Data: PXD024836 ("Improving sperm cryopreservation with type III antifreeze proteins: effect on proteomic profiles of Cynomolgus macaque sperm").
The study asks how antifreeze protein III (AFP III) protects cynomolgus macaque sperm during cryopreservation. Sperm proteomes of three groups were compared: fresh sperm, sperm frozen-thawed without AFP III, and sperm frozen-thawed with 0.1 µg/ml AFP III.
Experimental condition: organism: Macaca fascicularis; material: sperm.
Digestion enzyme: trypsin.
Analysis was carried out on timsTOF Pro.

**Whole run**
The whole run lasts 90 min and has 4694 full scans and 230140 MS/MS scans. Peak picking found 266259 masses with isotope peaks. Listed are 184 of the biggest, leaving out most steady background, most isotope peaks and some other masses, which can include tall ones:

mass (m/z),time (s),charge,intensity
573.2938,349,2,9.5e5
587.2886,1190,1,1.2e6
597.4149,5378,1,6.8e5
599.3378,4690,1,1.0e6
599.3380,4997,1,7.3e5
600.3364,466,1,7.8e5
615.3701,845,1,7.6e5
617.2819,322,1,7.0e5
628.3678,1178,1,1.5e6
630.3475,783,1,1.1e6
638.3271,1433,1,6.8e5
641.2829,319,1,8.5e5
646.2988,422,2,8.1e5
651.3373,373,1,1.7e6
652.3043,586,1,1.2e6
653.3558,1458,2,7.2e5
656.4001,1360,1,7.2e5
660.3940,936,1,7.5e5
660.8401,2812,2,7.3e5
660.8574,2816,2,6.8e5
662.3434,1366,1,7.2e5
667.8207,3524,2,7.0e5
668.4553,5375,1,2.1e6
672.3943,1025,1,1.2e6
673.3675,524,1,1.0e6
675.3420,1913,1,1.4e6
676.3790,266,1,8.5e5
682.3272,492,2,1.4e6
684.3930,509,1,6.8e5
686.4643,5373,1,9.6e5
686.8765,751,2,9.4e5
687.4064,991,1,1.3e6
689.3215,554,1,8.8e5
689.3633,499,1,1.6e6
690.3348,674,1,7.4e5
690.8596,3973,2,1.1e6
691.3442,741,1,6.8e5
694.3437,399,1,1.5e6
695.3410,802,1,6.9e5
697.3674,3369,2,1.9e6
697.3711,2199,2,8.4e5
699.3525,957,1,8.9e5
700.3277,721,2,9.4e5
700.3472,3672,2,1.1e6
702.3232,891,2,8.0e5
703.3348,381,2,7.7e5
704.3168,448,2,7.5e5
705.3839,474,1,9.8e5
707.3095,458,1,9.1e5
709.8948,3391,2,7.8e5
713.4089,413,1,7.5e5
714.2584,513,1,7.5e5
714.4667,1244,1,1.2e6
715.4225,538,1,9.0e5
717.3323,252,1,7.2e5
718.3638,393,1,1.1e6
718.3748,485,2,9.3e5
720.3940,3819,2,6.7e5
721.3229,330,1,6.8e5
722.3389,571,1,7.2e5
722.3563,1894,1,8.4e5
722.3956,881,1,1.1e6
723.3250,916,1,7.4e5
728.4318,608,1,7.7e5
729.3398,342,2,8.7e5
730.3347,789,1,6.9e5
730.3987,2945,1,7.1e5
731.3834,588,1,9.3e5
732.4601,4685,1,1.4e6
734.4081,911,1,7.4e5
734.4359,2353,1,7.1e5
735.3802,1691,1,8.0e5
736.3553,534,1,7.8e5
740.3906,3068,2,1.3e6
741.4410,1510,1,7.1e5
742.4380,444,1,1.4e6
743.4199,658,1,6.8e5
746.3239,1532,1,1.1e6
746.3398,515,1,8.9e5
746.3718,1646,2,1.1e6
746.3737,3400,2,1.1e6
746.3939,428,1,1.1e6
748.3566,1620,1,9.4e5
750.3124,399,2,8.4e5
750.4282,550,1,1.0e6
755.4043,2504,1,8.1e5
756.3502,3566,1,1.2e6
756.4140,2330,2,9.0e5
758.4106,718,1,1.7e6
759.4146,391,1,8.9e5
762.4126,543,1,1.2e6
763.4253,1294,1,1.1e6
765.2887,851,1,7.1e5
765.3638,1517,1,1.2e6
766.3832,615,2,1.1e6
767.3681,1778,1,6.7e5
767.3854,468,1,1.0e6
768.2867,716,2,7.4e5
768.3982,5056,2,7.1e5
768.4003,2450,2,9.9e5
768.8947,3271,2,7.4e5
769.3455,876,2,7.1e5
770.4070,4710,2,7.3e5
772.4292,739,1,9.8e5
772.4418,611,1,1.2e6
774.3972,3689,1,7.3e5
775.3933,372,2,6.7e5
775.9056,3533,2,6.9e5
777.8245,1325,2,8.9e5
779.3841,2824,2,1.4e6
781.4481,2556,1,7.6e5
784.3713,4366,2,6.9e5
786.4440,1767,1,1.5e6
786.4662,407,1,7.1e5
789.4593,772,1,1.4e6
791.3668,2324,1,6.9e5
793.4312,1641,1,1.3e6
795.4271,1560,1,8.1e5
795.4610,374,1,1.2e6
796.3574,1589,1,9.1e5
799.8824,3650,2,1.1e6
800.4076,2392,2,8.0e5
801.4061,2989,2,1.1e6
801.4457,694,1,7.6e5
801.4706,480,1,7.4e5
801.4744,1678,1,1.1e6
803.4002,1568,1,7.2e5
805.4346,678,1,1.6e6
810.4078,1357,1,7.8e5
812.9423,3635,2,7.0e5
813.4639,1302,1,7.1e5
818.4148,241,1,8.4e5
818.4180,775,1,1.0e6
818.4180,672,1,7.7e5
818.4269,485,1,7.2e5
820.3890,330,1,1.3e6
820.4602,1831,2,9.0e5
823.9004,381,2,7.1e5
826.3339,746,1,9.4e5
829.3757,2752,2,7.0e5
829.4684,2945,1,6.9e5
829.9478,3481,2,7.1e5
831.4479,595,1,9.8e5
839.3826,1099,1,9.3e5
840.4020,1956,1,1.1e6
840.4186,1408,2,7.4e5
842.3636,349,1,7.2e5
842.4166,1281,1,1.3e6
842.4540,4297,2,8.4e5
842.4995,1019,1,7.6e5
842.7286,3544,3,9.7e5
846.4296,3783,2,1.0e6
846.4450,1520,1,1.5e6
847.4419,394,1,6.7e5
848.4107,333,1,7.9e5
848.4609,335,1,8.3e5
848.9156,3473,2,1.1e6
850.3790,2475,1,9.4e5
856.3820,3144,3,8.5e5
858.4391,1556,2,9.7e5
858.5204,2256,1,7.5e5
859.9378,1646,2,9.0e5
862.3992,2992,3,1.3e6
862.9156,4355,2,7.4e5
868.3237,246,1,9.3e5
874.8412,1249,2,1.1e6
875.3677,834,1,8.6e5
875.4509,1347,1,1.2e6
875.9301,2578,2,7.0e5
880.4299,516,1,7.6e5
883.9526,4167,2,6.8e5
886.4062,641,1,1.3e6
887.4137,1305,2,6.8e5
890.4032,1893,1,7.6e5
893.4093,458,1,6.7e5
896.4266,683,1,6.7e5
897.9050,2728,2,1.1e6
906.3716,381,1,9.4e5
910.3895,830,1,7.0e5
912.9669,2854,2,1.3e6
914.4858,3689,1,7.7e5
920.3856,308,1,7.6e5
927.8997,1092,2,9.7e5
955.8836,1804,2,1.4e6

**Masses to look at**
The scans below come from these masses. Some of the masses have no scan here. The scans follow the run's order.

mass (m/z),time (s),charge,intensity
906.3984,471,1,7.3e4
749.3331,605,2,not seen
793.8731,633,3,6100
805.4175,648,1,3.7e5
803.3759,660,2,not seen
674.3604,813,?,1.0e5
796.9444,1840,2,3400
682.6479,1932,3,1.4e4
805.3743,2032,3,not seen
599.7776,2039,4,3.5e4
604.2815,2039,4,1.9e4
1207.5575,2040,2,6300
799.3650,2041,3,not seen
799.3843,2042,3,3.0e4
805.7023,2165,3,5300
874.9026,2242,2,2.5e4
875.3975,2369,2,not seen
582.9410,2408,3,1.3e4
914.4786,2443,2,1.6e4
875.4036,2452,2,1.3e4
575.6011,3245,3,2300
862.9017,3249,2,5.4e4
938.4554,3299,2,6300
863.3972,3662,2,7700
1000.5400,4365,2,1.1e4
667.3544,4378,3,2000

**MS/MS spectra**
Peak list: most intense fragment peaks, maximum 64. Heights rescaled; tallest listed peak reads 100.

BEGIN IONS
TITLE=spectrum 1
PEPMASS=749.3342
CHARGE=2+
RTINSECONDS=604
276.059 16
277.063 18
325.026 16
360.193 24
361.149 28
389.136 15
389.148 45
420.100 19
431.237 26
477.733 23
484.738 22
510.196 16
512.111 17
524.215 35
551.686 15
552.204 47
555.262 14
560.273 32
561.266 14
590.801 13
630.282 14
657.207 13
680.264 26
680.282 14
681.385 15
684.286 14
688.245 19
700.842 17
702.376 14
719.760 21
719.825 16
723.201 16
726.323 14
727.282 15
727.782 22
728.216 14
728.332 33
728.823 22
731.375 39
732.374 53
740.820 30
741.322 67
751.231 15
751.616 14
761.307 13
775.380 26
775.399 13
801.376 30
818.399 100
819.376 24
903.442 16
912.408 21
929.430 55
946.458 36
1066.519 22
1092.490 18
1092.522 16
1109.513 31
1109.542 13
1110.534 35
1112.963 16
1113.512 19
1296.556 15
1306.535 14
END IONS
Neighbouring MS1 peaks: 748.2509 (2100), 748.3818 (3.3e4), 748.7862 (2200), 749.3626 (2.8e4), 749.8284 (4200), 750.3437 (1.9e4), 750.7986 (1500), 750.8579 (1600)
Best match: C(+57.02)DIYQSK(+43.01)EAGQR
Estimated probability: 0.90
Could also be: nothing close
Assignments: 276.059 (b2); 360.193 (y3); 361.149 (a3); 389.148 (b3); 431.237 (y4); 524.215 (a4); 552.204 (b4); 555.262 (y9++); 560.273 (y5); 680.264 (b5); 731.375 (y6); 740.820 (precursor-NH3++); 801.376 (y7-NH3); 818.399 (y7); 929.430 (y8-NH3); 946.458 (y8); 1092.522 (y9-NH3); 1109.542 (y9); 1306.535 (b11-NH3)

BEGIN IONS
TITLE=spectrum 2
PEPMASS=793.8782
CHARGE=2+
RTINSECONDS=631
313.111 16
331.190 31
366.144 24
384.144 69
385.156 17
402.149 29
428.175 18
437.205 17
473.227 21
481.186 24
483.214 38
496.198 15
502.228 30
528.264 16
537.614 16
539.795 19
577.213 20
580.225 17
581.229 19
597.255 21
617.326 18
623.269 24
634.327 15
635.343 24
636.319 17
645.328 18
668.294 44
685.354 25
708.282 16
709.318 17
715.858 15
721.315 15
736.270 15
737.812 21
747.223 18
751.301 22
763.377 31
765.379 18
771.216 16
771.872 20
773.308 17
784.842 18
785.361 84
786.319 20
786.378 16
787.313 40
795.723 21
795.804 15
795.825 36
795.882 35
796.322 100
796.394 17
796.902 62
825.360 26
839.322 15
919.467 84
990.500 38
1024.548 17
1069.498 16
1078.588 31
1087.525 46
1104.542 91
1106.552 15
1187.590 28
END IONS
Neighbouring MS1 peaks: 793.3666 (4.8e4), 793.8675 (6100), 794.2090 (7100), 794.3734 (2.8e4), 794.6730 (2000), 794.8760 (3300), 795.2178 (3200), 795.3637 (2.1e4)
Best match: ADGS(-18.01)AVNAGVETTTPSK
Estimated probability: 0.20
Could also be: AD(-18.01)GSAVNAGVETTTPSK - 0.20
The peaks do not settle the modification site.
Assignments under the best match: 313.111 (b4); 331.190 (y3); 384.144 (b5); 483.214 (b6); 580.225 (b7-NH3); 597.255 (b7); 634.327 (y6); 668.294 (b8); 708.282 (b9-NH3); 763.377 (y7); 785.361 (precursor-NH3++); 919.467 (y9); 990.500 (y10); 1087.525 (y11-NH3); 1104.542 (y11)

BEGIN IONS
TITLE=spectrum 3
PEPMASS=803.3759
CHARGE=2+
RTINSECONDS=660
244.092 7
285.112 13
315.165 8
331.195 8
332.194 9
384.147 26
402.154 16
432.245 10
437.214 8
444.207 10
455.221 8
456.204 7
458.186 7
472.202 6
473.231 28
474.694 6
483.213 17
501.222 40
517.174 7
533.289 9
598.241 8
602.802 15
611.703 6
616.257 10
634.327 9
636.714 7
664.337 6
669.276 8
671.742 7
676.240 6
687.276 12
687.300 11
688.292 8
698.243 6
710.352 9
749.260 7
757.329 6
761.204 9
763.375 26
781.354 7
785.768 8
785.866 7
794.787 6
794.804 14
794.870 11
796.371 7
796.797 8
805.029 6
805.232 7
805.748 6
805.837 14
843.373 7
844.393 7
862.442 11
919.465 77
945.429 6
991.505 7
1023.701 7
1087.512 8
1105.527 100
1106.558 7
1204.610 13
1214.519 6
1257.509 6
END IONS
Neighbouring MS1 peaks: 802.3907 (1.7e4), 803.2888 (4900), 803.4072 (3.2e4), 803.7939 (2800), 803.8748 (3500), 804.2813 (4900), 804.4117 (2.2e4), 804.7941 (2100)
Best match: ADGSAVN(+0.98)AGVETTTPSK
Estimated probability: 0.99
Could also be: nothing close
Assignments: 244.092 (b3); 315.165 (GSAV internal); 331.195 (y3); 384.147 (b5-H2O); 402.154 (b5); 432.245 (y4); 473.231 (a6); 483.213 (b6-H2O); 501.222 (b6); 533.289 (y5); 598.241 (b7-H2O); 602.802 (y12++); 616.257 (b7); 634.327 (y6); 669.276 (b8-H2O); 687.300 (b8); 710.352 (y15++); 763.375 (y7); 794.870 (precursor-NH3++); 843.373 (b10); 862.442 (y8); 919.465 (y9); 1087.512 (y11-H2O); 1105.527 (y11); 1204.610 (y12)

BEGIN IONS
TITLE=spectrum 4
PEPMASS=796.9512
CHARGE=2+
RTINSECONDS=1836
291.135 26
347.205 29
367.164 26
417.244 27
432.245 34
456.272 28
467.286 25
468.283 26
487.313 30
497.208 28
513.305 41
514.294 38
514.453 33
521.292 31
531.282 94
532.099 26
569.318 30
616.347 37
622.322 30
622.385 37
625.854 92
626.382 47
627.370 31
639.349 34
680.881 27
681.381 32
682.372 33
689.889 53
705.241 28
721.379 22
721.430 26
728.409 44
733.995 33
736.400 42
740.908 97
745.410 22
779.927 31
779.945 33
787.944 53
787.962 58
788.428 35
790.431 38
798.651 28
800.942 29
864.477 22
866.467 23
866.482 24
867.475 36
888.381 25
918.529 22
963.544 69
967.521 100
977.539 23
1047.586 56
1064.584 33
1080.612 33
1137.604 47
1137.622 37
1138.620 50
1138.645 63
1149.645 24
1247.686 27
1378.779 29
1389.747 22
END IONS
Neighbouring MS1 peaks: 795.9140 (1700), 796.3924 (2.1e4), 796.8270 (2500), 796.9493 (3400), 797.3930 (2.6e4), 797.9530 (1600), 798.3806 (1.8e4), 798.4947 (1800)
Best match: LTQLGITHVVNAAAGK
Estimated probability: 0.99
Could also be: nothing close
Assignments: 417.244 (y5); 456.272 (b4); 513.305 (b5); 531.282 (y6); 569.318 (y12++); 625.854 (y13++); 626.382 (b6); 680.881 (y14-H2O++); 681.381 (y14-NH3++); 689.889 (y14++); 787.962 (precursor-H2O++); 788.428 (precursor-NH3++); 864.477 (b8); 866.482 (y9); 963.544 (b9); 967.521 (y10); 1080.612 (y11); 1137.622 (y12); 1138.620 (y12 isotope); 1247.686 (b12); 1378.779 (y14); 1389.747 (b14)

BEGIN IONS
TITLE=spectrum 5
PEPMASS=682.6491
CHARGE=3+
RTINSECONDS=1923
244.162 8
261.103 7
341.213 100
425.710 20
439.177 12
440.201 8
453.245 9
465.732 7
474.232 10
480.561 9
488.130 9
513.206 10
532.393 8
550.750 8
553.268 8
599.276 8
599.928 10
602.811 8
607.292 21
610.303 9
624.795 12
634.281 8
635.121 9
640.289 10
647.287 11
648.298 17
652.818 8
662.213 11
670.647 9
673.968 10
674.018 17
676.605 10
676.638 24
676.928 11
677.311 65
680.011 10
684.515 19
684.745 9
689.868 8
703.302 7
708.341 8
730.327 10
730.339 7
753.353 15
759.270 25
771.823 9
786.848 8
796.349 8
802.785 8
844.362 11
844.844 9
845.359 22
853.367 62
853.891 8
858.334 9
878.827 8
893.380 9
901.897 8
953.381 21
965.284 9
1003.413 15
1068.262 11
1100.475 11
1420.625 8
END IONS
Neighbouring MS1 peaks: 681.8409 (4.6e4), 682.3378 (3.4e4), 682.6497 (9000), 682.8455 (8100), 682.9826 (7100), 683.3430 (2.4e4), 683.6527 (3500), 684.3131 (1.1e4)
Best match: ETAHWKPPPWNDMDPPK
Estimated probability: 0.90
Could also be: nothing close
Assignments: 244.162 (y2); 341.213 (y3); 425.710 (b7++); 465.732 (b8-NH3++); 474.232 (b8++); 513.206 (PWND internal); 607.292 (b10-NH3++); 647.287 (y11++); 676.638 (precursor-H2O+++); 730.339 (b12++); 753.353 (b6); 759.270 (PWNDMD internal); 786.848 (b13-H2O++); 844.362 (b14-H2O++); 844.844 (b14-NH3++); 853.367 (b14++); 893.380 (b15-NH3++); 901.897 (b15++)

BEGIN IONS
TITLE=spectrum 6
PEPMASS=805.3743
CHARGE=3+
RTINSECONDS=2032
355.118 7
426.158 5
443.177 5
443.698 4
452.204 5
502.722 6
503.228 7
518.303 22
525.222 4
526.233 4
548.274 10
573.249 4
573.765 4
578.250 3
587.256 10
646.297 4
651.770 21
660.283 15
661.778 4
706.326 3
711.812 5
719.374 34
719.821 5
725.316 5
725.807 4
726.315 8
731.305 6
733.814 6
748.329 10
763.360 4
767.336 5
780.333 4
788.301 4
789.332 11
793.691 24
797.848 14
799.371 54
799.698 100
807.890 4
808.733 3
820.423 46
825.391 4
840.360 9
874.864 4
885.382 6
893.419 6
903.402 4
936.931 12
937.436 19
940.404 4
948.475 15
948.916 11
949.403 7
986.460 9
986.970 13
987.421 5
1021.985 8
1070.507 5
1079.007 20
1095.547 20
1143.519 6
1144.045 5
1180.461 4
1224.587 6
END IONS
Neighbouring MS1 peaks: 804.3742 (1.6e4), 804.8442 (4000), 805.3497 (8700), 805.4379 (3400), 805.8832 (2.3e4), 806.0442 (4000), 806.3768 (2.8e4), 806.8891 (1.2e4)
Best match: QENAVSHHTWEFQTSNPVFR
Estimated probability: 0.99
Could also be: nothing close
Assignments: 355.118 (b3-NH3); 426.158 (b4-NH3); 443.177 (b4); 452.204 (b8++); 502.722 (b9++); 503.228 (b9++ isotope); 518.303 (y4); 525.222 (b5-NH3); 548.274 (y9++); 587.256 (b10-NH3++); 651.770 (b11-NH3++); 660.283 (b11++); 719.374 (y6); 725.316 (b12-NH3++); 733.814 (b12++); 748.329 (b7-H2O); 789.332 (b13-NH3++); 797.848 (b13++); 799.371 (precursor-H2O+++); 799.698 (precursor-NH3+++); 820.423 (y7); 885.382 (b8-H2O); 893.419 (y14++); 903.402 (b8); 936.931 (y15++); 937.436 (y15++ isotope); 940.404 (b16-NH3++); 948.475 (y8); 948.916 (b16++); 986.460 (y16++); 986.970 (y16++ isotope); 987.421 (b9-NH3); 1021.985 (y17++); 1070.507 (y18-NH3++); 1079.007 (y18++); 1095.547 (y9); 1143.519 (y19++); 1224.587 (y10)

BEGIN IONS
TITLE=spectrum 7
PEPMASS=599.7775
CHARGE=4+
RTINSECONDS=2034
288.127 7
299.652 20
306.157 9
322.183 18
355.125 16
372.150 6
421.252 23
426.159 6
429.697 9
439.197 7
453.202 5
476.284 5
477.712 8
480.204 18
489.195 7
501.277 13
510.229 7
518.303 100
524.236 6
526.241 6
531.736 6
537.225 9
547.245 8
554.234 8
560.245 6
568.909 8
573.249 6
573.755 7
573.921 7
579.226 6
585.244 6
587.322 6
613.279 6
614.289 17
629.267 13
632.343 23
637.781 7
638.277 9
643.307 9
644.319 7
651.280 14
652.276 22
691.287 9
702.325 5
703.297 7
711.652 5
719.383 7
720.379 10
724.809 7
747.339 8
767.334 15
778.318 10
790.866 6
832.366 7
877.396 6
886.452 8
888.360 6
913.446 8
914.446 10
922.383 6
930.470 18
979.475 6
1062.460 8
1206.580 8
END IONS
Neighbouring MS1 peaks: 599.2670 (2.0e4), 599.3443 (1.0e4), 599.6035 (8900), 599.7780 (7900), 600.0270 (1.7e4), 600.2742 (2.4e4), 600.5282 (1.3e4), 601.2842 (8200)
Best match: QENAVSHHTWE(-18.01)FQTSNPVFR
Estimated probability: 0.10
Could also be: QENAVSHHTWEFQT(-18.01)SNPVFR - 0.10; QENAVSHHT(-18.01)WEFQTSNPVFR - 0.10; QENAVS(-18.01)HHTWEFQTSNPVFR - 0.05
The peaks do not settle the modification site.
Assignments under the best match: 322.183 (y2); 355.125 (b3-NH3); 372.150 (b3); 421.252 (y3); 426.159 (b4-NH3); 501.277 (y4-NH3); 518.303 (y4); 524.236 (b5-H2O); 526.241 (b13+++); 632.343 (y5); 651.280 (b11++); 719.383 (y6); 724.809 (b12++); 930.470 (y8-H2O); 1206.580 (y10)

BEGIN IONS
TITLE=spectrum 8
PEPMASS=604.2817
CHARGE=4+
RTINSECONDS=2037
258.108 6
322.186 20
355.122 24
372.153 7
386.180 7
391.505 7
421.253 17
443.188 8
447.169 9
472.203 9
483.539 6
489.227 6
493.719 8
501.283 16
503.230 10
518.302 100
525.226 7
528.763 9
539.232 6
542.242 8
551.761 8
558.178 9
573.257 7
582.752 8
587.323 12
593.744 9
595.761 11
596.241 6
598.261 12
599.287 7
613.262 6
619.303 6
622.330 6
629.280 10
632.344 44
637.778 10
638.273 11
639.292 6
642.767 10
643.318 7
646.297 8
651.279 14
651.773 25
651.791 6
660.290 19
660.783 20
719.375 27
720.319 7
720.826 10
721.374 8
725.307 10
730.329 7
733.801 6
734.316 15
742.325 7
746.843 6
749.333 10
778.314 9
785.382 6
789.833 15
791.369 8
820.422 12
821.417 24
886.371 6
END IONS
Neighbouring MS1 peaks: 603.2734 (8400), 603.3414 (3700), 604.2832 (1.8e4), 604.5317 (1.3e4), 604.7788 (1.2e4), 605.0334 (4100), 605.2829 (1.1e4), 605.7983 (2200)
The same neutral mass as scan 6, in a different charge state and at about the same time. Recurring here: that scan's b4, b11++, y4, y6 and y7.
Best match: QENAVSHHTWEFQTSNPVFR
Estimated probability: 0.99
Could also be: nothing close
Assignments: 258.108 (b2); 322.186 (y2); 355.122 (b3-NH3); 372.153 (b3); 421.253 (y3); 443.188 (b4); 493.719 (b9-H2O++); 501.283 (y4-NH3); 518.302 (y4); 525.226 (b5-NH3); 542.242 (b5); 595.761 (b10++); 629.280 (b6); 632.344 (y5); 651.279 (b11-H2O++); 651.773 (b11-NH3++); 660.290 (b11++); 719.375 (y6); 725.307 (b12-NH3++); 749.333 (b7-NH3); 820.422 (y7); 886.371 (b8-NH3)

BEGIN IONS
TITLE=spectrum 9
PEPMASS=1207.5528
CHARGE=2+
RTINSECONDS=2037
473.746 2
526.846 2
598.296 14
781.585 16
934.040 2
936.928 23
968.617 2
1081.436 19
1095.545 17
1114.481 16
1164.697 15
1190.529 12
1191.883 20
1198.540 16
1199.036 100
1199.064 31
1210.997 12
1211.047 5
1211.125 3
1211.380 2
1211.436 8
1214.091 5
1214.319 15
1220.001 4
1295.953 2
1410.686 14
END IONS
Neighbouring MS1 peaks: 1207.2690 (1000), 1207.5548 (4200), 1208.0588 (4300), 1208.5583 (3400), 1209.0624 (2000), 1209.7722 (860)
Best match: QENAVSHHTWEFQTSNPVFR
Estimated probability: 0.60
Could also be: nothing close
Assignments: 936.928 (y15++); 1095.545 (y9); 1190.529 (b10); 1198.540 (precursor-H2O++); 1199.064 (precursor-NH3++); 1410.686 (y11)

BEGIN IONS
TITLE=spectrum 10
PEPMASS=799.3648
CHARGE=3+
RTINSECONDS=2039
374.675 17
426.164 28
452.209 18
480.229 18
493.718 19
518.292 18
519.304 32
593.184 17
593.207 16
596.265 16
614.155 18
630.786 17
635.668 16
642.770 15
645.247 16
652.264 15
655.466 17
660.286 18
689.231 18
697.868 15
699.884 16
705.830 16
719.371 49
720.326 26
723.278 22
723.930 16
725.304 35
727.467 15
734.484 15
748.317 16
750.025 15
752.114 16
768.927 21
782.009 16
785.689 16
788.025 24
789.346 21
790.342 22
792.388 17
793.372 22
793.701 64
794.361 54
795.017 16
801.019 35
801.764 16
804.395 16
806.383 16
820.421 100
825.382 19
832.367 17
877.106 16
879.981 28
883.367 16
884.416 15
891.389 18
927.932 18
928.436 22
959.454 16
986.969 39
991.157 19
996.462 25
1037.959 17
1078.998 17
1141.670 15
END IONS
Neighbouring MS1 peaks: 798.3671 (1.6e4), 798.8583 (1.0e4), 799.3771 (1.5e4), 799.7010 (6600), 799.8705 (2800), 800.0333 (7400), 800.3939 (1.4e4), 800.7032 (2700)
Best match: unknown

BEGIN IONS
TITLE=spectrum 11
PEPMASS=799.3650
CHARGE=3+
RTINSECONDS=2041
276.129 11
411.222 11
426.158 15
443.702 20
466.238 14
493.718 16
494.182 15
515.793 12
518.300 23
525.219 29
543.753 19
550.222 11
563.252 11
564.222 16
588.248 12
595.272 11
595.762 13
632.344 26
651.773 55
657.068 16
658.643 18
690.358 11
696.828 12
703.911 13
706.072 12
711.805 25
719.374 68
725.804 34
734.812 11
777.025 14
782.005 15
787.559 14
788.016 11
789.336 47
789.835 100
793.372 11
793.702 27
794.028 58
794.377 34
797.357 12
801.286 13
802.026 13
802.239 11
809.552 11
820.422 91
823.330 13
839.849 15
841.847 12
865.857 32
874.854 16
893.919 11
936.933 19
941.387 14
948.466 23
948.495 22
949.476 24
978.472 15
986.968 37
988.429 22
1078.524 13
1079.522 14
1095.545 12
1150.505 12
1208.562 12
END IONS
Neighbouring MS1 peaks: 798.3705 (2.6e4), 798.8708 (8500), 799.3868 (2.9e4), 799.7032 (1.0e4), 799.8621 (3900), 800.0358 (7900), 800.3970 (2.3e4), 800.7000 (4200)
Best match: QENAVSHHT(-18.01)WEFQTSNPVFR
Estimated probability: 0.15
Could also be: QENAVSHHTWE(-18.01)FQTSNPVFR - 0.10; QENAVS(-18.01)HHTWEFQTSNPVFR - 0.10
The peaks do not settle the modification site.
Assignments under the best match: 426.158 (b4-NH3); 493.718 (b9++); 518.300 (y4); 525.219 (b5-NH3); 632.344 (y5); 696.828 (y11-H2O++); 719.374 (y6); 793.372 (precursor-H2O+++); 793.702 (precursor-NH3+++); 820.422 (y7); 988.429 (b17++); 1078.524 (y9-NH3); 1079.522 (y9-NH3 isotope); 1095.545 (y9)

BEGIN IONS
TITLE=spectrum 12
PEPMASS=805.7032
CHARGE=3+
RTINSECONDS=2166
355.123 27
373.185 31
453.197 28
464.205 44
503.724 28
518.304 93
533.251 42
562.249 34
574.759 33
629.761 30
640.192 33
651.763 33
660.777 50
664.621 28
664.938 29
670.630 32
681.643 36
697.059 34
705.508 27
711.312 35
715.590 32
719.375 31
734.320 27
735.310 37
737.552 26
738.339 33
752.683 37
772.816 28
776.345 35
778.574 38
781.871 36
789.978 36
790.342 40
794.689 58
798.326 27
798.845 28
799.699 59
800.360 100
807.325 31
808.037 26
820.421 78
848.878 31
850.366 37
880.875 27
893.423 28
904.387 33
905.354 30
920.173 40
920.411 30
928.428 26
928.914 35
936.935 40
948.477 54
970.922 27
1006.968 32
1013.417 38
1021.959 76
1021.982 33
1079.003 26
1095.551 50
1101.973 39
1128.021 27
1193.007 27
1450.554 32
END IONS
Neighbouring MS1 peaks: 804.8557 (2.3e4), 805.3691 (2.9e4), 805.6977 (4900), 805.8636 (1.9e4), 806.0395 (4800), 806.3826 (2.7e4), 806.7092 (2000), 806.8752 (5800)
Compared with scan 6, this peptide measures about 0.99 Da heavier. Shared peaks include that scan's y6, y7, y8, y9, y14++, y15++, y17++ and y18++. Moved by the same mass, divided by the ion's charge: scan 6's b8 to 904.387, b11++ to 660.777, b12++ to 734.320, b13++ to 798.326.
Best match: Q(+0.98)ENAVSHHTWEFQTSNPVFR
Estimated probability: 0.60
Could also be: QEN(+0.98)AVSHHTWEFQTSNPVFR - 0.40
The peaks do not settle the modification site.
Assignments under the best match: 355.123 (b3-H2O); 518.304 (y4); 562.249 (HHTW internal); 651.763 (b11-H2O++); 660.777 (b11++); 719.375 (y6); 734.320 (b12++); 798.326 (b13++); 799.699 (precursor-H2O+++); 820.421 (y7); 848.878 (b14++); 893.423 (y14++); 904.387 (b8); 928.428 (y15-NH3++); 936.935 (y15++); 948.477 (y8); 1021.982 (y17++); 1079.003 (y18++); 1095.551 (y9)

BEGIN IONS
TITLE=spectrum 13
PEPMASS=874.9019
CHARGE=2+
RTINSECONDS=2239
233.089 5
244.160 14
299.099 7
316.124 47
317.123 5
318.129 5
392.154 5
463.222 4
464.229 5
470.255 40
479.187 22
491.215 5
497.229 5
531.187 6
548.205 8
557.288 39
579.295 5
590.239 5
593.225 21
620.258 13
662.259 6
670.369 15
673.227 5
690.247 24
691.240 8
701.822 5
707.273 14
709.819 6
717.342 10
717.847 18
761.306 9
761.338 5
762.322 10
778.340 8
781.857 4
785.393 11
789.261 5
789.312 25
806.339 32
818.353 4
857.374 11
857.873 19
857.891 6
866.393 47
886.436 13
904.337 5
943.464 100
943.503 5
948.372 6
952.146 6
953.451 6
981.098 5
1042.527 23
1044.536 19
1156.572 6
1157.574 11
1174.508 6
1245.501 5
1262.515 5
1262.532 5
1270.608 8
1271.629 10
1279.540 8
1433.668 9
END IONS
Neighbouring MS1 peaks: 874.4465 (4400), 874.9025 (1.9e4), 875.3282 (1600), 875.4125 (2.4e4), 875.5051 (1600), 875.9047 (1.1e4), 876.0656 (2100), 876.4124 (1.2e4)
Best match: WEYNNVGTDLSPEPK
Estimated probability: 0.99
Could also be: nothing close
Assignments: 244.160 (y2); 316.124 (b2); 392.154 (YNN internal); 463.222 (y9-H2O++); 470.255 (y4); 479.187 (b3); 491.215 (YNNV internal); 557.288 (y5); 593.225 (b4); 670.369 (y6); 690.247 (b5-NH3); 707.273 (b5); 717.342 (y13++); 778.340 (a6); 781.857 (y14++); 785.393 (y7); 789.312 (b6-NH3); 806.339 (b6); 866.393 (precursor-NH3++); 886.436 (y8); 943.464 (y9); 1042.527 (y10); 1156.572 (y11); 1174.508 (b10-H2O); 1262.532 (b11-NH3); 1270.608 (y12); 1279.540 (b11); 1433.668 (y13)

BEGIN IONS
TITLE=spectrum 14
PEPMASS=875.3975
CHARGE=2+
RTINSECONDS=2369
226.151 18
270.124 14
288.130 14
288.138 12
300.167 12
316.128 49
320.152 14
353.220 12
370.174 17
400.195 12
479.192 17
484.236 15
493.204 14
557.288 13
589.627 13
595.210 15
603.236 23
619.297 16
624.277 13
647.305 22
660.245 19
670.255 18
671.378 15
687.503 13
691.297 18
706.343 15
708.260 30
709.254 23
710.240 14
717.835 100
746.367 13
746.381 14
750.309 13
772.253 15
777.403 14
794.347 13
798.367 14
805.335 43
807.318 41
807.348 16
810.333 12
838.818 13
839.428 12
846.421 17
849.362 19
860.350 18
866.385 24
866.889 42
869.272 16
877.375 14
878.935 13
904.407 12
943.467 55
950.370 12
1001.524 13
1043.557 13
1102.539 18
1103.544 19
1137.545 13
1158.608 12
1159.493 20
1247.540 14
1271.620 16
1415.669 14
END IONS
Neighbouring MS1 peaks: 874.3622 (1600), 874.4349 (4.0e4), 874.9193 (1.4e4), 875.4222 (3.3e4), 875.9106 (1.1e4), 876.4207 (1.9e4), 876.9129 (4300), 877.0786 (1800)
Best match: unidentified

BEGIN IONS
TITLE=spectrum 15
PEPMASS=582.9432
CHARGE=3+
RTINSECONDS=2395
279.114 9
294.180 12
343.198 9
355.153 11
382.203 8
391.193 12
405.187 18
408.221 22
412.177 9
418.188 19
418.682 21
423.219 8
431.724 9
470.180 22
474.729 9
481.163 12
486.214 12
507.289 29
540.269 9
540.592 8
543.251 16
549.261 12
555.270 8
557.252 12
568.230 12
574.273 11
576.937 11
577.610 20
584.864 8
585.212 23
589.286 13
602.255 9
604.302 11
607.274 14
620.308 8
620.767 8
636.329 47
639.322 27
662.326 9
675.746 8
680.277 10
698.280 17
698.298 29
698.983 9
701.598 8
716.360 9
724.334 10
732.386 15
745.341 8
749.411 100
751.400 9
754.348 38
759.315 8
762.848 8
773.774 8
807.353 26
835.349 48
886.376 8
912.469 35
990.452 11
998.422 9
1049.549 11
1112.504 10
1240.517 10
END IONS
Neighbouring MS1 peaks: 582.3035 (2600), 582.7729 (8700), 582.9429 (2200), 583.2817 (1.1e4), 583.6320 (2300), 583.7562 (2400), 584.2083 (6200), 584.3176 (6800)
Best match: (-18.01)-EKDDIDHYLEVNFK
Estimated probability: 0.70
Could also be: nothing close
Assignments: 294.180 (y2); 355.153 (b3); 391.193 (y3-NH3); 408.221 (y3); 418.188 (b7++); 470.180 (b4); 507.289 (y4); 543.251 (HYLE internal); 574.273 (y9-NH3++); 576.937 (precursor-H2O+++); 620.767 (b10++); 636.329 (y5); 639.322 (y10++); 680.277 (b6-H2O); 698.298 (b6); 732.386 (y6-NH3); 745.341 (y12-H2O++); 749.411 (y6); 754.348 (y12++); 807.353 (a7); 835.349 (b7); 912.469 (y7); 998.422 (b8); 1049.549 (y8); 1240.517 (b10)

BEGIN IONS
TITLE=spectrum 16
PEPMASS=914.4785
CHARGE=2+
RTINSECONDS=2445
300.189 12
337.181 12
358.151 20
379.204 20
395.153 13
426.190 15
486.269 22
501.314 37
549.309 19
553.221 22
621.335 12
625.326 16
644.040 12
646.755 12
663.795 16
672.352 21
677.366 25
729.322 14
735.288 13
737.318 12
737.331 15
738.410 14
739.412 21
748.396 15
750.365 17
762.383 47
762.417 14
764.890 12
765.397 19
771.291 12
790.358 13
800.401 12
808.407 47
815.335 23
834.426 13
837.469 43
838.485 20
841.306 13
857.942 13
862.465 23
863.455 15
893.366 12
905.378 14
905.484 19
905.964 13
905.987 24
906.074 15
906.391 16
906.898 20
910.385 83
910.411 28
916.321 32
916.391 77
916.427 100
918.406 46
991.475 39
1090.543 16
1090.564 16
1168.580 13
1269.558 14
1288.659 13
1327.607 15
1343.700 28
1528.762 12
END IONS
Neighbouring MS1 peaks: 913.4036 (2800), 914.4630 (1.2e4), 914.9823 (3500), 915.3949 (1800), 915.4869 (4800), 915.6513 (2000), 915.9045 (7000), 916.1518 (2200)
Best match: LVSGQGPVVENAQGLGFR
Estimated probability: 0.99
Could also be: nothing close
Assignments: 300.189 (b3); 379.204 (y3); 549.309 (y5); 621.335 (b7-H2O); 672.352 (y13++); 677.366 (y6); 738.410 (b8); 748.396 (y7); 764.890 (y15++); 765.397 (y15++ isotope); 808.407 (y16++); 837.469 (b9); 857.942 (y17++); 905.484 (precursor-H2O++); 905.987 (precursor-NH3++); 991.475 (y9); 1090.564 (y10); 1343.700 (y13); 1528.762 (y15)

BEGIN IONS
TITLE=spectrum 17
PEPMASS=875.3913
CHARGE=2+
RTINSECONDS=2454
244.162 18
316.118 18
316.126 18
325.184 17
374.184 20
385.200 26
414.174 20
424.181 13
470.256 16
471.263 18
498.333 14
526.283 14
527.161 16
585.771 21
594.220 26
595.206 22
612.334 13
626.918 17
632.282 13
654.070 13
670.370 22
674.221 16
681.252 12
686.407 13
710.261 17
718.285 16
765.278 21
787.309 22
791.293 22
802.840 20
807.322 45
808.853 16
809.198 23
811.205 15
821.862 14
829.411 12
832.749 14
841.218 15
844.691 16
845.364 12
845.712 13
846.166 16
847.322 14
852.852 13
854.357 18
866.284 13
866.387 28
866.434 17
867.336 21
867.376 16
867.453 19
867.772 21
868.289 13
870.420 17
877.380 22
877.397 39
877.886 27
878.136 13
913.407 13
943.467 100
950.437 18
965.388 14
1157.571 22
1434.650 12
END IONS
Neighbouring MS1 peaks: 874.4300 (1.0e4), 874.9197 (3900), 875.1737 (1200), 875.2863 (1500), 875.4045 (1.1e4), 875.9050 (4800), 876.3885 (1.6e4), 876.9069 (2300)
Compared with scan 13, the neutral mass is about 0.98 Da heavier. Recurring here: that scan's b2, y2, y4, y6 and y9. Moved by the same mass: scan 13's b6 to 807.322, y13 to 1434.650.
Best match: WEYN(+0.98)NVGTDLSPEPK
Estimated probability: 0.65
Could also be: WEYNN(+0.98)VGTDLSPEPK - 0.30
The peaks do not settle the modification site.
Assignments under the best match: 244.162 (y2); 316.126 (b2); 470.256 (y4); 594.220 (b4); 670.370 (y6); 807.322 (b6); 847.322 (b7-NH3); 866.387 (precursor-H2O++); 943.467 (y9); 965.388 (b8); 1434.650 (y13)

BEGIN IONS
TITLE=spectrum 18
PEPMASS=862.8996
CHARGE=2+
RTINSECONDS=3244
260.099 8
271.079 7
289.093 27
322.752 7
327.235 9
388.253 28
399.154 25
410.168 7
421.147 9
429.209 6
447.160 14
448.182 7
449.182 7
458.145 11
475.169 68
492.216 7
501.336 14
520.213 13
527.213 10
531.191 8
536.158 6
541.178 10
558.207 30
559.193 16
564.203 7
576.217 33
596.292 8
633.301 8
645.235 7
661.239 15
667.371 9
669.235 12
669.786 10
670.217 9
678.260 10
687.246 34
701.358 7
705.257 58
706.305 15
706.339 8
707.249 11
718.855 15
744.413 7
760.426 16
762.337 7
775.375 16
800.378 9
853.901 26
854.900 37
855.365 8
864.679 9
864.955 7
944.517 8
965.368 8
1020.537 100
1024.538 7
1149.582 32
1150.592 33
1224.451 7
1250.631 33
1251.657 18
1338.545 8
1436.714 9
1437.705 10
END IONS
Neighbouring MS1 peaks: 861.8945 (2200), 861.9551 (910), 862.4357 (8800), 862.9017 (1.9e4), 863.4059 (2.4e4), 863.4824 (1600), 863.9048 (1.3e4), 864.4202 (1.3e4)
Best match: C(+57.02)QWTEPYC(+57.02)VIAAVK
Estimated probability: 0.99
Could also be: nothing close
Assignments: 271.079 (b2-H2O); 289.093 (b2); 388.253 (y4); 421.147 (PYC(+57.02) internal); 458.145 (b3-NH3); 475.169 (b3); 501.336 (y5); 520.213 (PYC(+57.02)V internal); 558.207 (b4-H2O); 559.193 (b4-NH3); 576.217 (b4); 633.301 (PYC(+57.02)VI internal); 687.246 (b5-H2O); 705.257 (b5); 718.855 (y12++); 760.426 (y7); 853.901 (precursor-H2O++); 965.368 (b7); 1020.537 (y9); 1149.582 (y10); 1150.592 (y10 isotope); 1224.451 (b9); 1250.631 (y11); 1436.714 (y12); 1437.705 (y12 isotope)

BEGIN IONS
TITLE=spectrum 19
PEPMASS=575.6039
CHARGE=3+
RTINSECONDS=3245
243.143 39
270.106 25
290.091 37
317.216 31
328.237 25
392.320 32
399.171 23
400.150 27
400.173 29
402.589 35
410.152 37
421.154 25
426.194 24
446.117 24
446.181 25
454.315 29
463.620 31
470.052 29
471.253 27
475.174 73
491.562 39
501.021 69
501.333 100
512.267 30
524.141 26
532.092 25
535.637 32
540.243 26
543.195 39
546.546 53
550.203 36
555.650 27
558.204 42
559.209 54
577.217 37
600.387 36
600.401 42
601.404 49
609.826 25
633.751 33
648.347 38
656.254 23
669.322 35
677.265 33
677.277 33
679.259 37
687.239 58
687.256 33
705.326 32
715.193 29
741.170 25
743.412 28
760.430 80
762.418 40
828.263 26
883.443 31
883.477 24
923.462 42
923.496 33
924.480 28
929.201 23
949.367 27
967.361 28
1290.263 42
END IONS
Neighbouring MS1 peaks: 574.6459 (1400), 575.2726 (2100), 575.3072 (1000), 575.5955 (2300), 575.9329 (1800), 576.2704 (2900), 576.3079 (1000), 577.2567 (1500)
Same neutral mass as scan 18, in a different charge state and at about the same time. Recurring here: scan 18's b3, y5 and y7.
Best match: C(+57.02)QWTEPYC(+57.02)VIAAVK
Estimated probability: 0.90
Could also be: nothing close
Assignments: 317.216 (y3); 421.154 (PYC(+57.02) internal); 475.174 (b3); 501.333 (y5); 558.204 (b4-H2O); 600.401 (y6); 687.256 (b5-H2O); 743.412 (y7-NH3); 760.430 (y7); 923.496 (y8)

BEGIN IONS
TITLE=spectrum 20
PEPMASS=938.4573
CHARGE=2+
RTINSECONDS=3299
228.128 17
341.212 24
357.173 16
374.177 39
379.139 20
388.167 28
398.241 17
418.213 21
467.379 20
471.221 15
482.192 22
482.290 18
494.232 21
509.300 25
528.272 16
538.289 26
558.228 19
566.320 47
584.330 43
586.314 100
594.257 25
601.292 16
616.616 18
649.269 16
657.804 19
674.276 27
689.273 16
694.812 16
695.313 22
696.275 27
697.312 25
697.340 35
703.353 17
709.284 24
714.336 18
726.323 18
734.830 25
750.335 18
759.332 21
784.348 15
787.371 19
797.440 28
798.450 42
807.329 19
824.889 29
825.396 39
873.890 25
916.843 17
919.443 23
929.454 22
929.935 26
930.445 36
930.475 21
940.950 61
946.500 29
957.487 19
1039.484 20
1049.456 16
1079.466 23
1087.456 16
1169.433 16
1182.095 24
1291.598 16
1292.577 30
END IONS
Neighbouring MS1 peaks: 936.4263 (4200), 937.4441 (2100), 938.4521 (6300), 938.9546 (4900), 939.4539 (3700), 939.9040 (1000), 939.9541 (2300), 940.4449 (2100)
Best match: NILGSVNVC(+57.02)GFEPDQVK
Estimated probability: 0.75
Could also be: nothing close
Assignments: 228.128 (b2); 341.212 (b3); 398.241 (b4); 566.320 (b6-H2O); 584.330 (b6); 586.314 (y5); 697.340 (y6-H2O); 759.332 (y14-H2O++); 797.440 (b8); 824.889 (y15++); 825.396 (y15++ isotope); 919.443 (y8); 929.454 (precursor-H2O++); 929.935 (precursor-NH3++); 957.487 (b9); 1079.466 (y9); 1292.577 (y11)

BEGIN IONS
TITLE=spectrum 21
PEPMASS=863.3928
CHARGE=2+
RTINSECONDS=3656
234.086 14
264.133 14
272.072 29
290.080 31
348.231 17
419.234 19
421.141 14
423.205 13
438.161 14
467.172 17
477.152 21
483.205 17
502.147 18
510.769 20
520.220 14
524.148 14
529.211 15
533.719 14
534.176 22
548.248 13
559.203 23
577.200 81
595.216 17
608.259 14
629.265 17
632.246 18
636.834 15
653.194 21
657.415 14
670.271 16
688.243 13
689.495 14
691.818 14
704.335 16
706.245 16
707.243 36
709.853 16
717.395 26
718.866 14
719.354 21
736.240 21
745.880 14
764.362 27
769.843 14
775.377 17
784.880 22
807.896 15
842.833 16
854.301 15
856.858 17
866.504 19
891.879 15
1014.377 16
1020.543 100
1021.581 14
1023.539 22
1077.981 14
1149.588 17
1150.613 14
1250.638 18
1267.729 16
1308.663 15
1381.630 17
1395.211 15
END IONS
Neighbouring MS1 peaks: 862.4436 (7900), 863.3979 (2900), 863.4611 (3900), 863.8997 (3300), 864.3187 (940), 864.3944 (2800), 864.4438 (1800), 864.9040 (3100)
Compared with scan 18, the neutral mass is about 0.99 Da heavier. Recurring here: scan 18's y9, y10, y11 and y12++. Shifted by that mass: that scan's b2 to 290.080, b4 to 577.200, b5 to 706.245.
Best match: C(+57.02)Q(+0.98)WTEPYC(+57.02)VIAAVK
Estimated probability: 0.65
Could also be: nothing close
Assignments: 272.072 (b2-H2O); 290.080 (b2); 510.769 (y9++); 520.220 (PYC(+57.02)V internal); 559.203 (b4-H2O); 577.200 (b4); 688.243 (b5-H2O); 704.335 (PYC(+57.02)VIA internal); 706.245 (b5); 709.853 (y12-H2O++); 718.866 (y12++); 1020.543 (y9); 1149.588 (y10); 1250.638 (y11)

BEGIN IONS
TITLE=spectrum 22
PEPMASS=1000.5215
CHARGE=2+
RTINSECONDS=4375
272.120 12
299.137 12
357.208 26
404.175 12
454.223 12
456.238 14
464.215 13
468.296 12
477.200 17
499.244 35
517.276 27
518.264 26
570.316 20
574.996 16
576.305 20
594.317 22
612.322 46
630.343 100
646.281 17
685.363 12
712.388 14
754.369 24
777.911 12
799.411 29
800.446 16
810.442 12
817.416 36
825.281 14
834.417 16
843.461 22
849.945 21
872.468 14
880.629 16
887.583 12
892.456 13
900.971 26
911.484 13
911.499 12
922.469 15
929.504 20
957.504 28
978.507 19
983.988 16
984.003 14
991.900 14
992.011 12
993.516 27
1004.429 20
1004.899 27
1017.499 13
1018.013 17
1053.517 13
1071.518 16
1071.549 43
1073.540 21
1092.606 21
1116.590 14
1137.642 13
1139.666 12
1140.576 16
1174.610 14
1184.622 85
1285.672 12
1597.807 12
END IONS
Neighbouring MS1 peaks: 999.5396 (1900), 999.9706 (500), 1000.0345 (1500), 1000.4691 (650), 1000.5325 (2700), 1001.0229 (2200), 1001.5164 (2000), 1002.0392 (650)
Best match: SLTQSLWLNNNVLNDLR
Estimated probability: 0.99
Could also be: nothing close
Assignments: 499.244 (b5-H2O); 517.276 (y4); 630.343 (b6); 712.388 (y6-NH3); 843.461 (y7); 849.945 (y14++); 911.499 (b8-H2O); 929.504 (b8); 957.504 (y8); 992.011 (precursor-NH3++); 1071.549 (y9); 1140.576 (b10-NH3); 1184.622 (y10); 1597.807 (b14)

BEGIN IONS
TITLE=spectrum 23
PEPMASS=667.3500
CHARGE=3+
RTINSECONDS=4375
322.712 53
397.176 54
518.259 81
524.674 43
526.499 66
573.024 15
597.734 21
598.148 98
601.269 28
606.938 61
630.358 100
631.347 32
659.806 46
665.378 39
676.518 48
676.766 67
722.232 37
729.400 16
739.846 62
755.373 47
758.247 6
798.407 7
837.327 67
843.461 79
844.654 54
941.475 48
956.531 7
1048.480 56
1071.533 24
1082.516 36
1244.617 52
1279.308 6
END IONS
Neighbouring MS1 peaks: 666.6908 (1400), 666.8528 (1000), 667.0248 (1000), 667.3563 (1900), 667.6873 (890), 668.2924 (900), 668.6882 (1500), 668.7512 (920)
The same neutral mass as scan 22, in a different charge state and at about the same time. The peaks in common include that scan's b6, y7 and y9.
Best match: SLTQSLWLNNNVLNDLR
Estimated probability: 0.60
Could also be: nothing close
Assignments: 630.358 (b6); 798.407 (b7-H2O); 843.461 (y7); 1071.533 (y9)

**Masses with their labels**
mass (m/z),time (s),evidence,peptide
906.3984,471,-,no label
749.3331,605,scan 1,C(+57.02)DIYQSK(+43.01)EAGQR
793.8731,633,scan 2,ADGS(-18.01)AVNAGVETTTPSK (only a guess)
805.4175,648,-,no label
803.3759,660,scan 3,ADGSAVN(+0.98)AGVETTTPSK
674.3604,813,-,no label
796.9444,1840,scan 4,LTQLGITHVVNAAAGK
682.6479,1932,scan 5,ETAHWKPPPWNDMDPPK
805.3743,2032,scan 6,QENAVSHHTWEFQTSNPVFR
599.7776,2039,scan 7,QENAVSHHTWE(-18.01)FQTSNPVFR (only a guess)
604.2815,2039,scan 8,QENAVSHHTWEFQTSNPVFR
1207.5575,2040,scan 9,QENAVSHHTWEFQTSNPVFR (uncertain)
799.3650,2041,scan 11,QENAVSHHT(-18.01)WEFQTSNPVFR (only a guess)
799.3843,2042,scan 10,no label
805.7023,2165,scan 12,Q(+0.98)ENAVSHHTWEFQTSNPVFR (site uncertain)
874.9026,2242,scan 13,WEYNNVGTDLSPEPK
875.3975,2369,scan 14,no label
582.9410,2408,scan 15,(-18.01)-EKDDIDHYLEVNFK (uncertain)
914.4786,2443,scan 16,LVSGQGPVVENAQGLGFR
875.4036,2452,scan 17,WEYN(+0.98)NVGTDLSPEPK (site uncertain)
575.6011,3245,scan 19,C(+57.02)QWTEPYC(+57.02)VIAAVK
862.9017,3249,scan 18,C(+57.02)QWTEPYC(+57.02)VIAAVK
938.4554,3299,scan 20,NILGSVNVC(+57.02)GFEPDQVK (uncertain)
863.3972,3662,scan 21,C(+57.02)Q(+0.98)WTEPYC(+57.02)VIAAVK (uncertain)
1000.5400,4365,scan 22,SLTQSLWLNNNVLNDLR
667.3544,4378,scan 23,SLTQSLWLNNNVLNDLR (uncertain)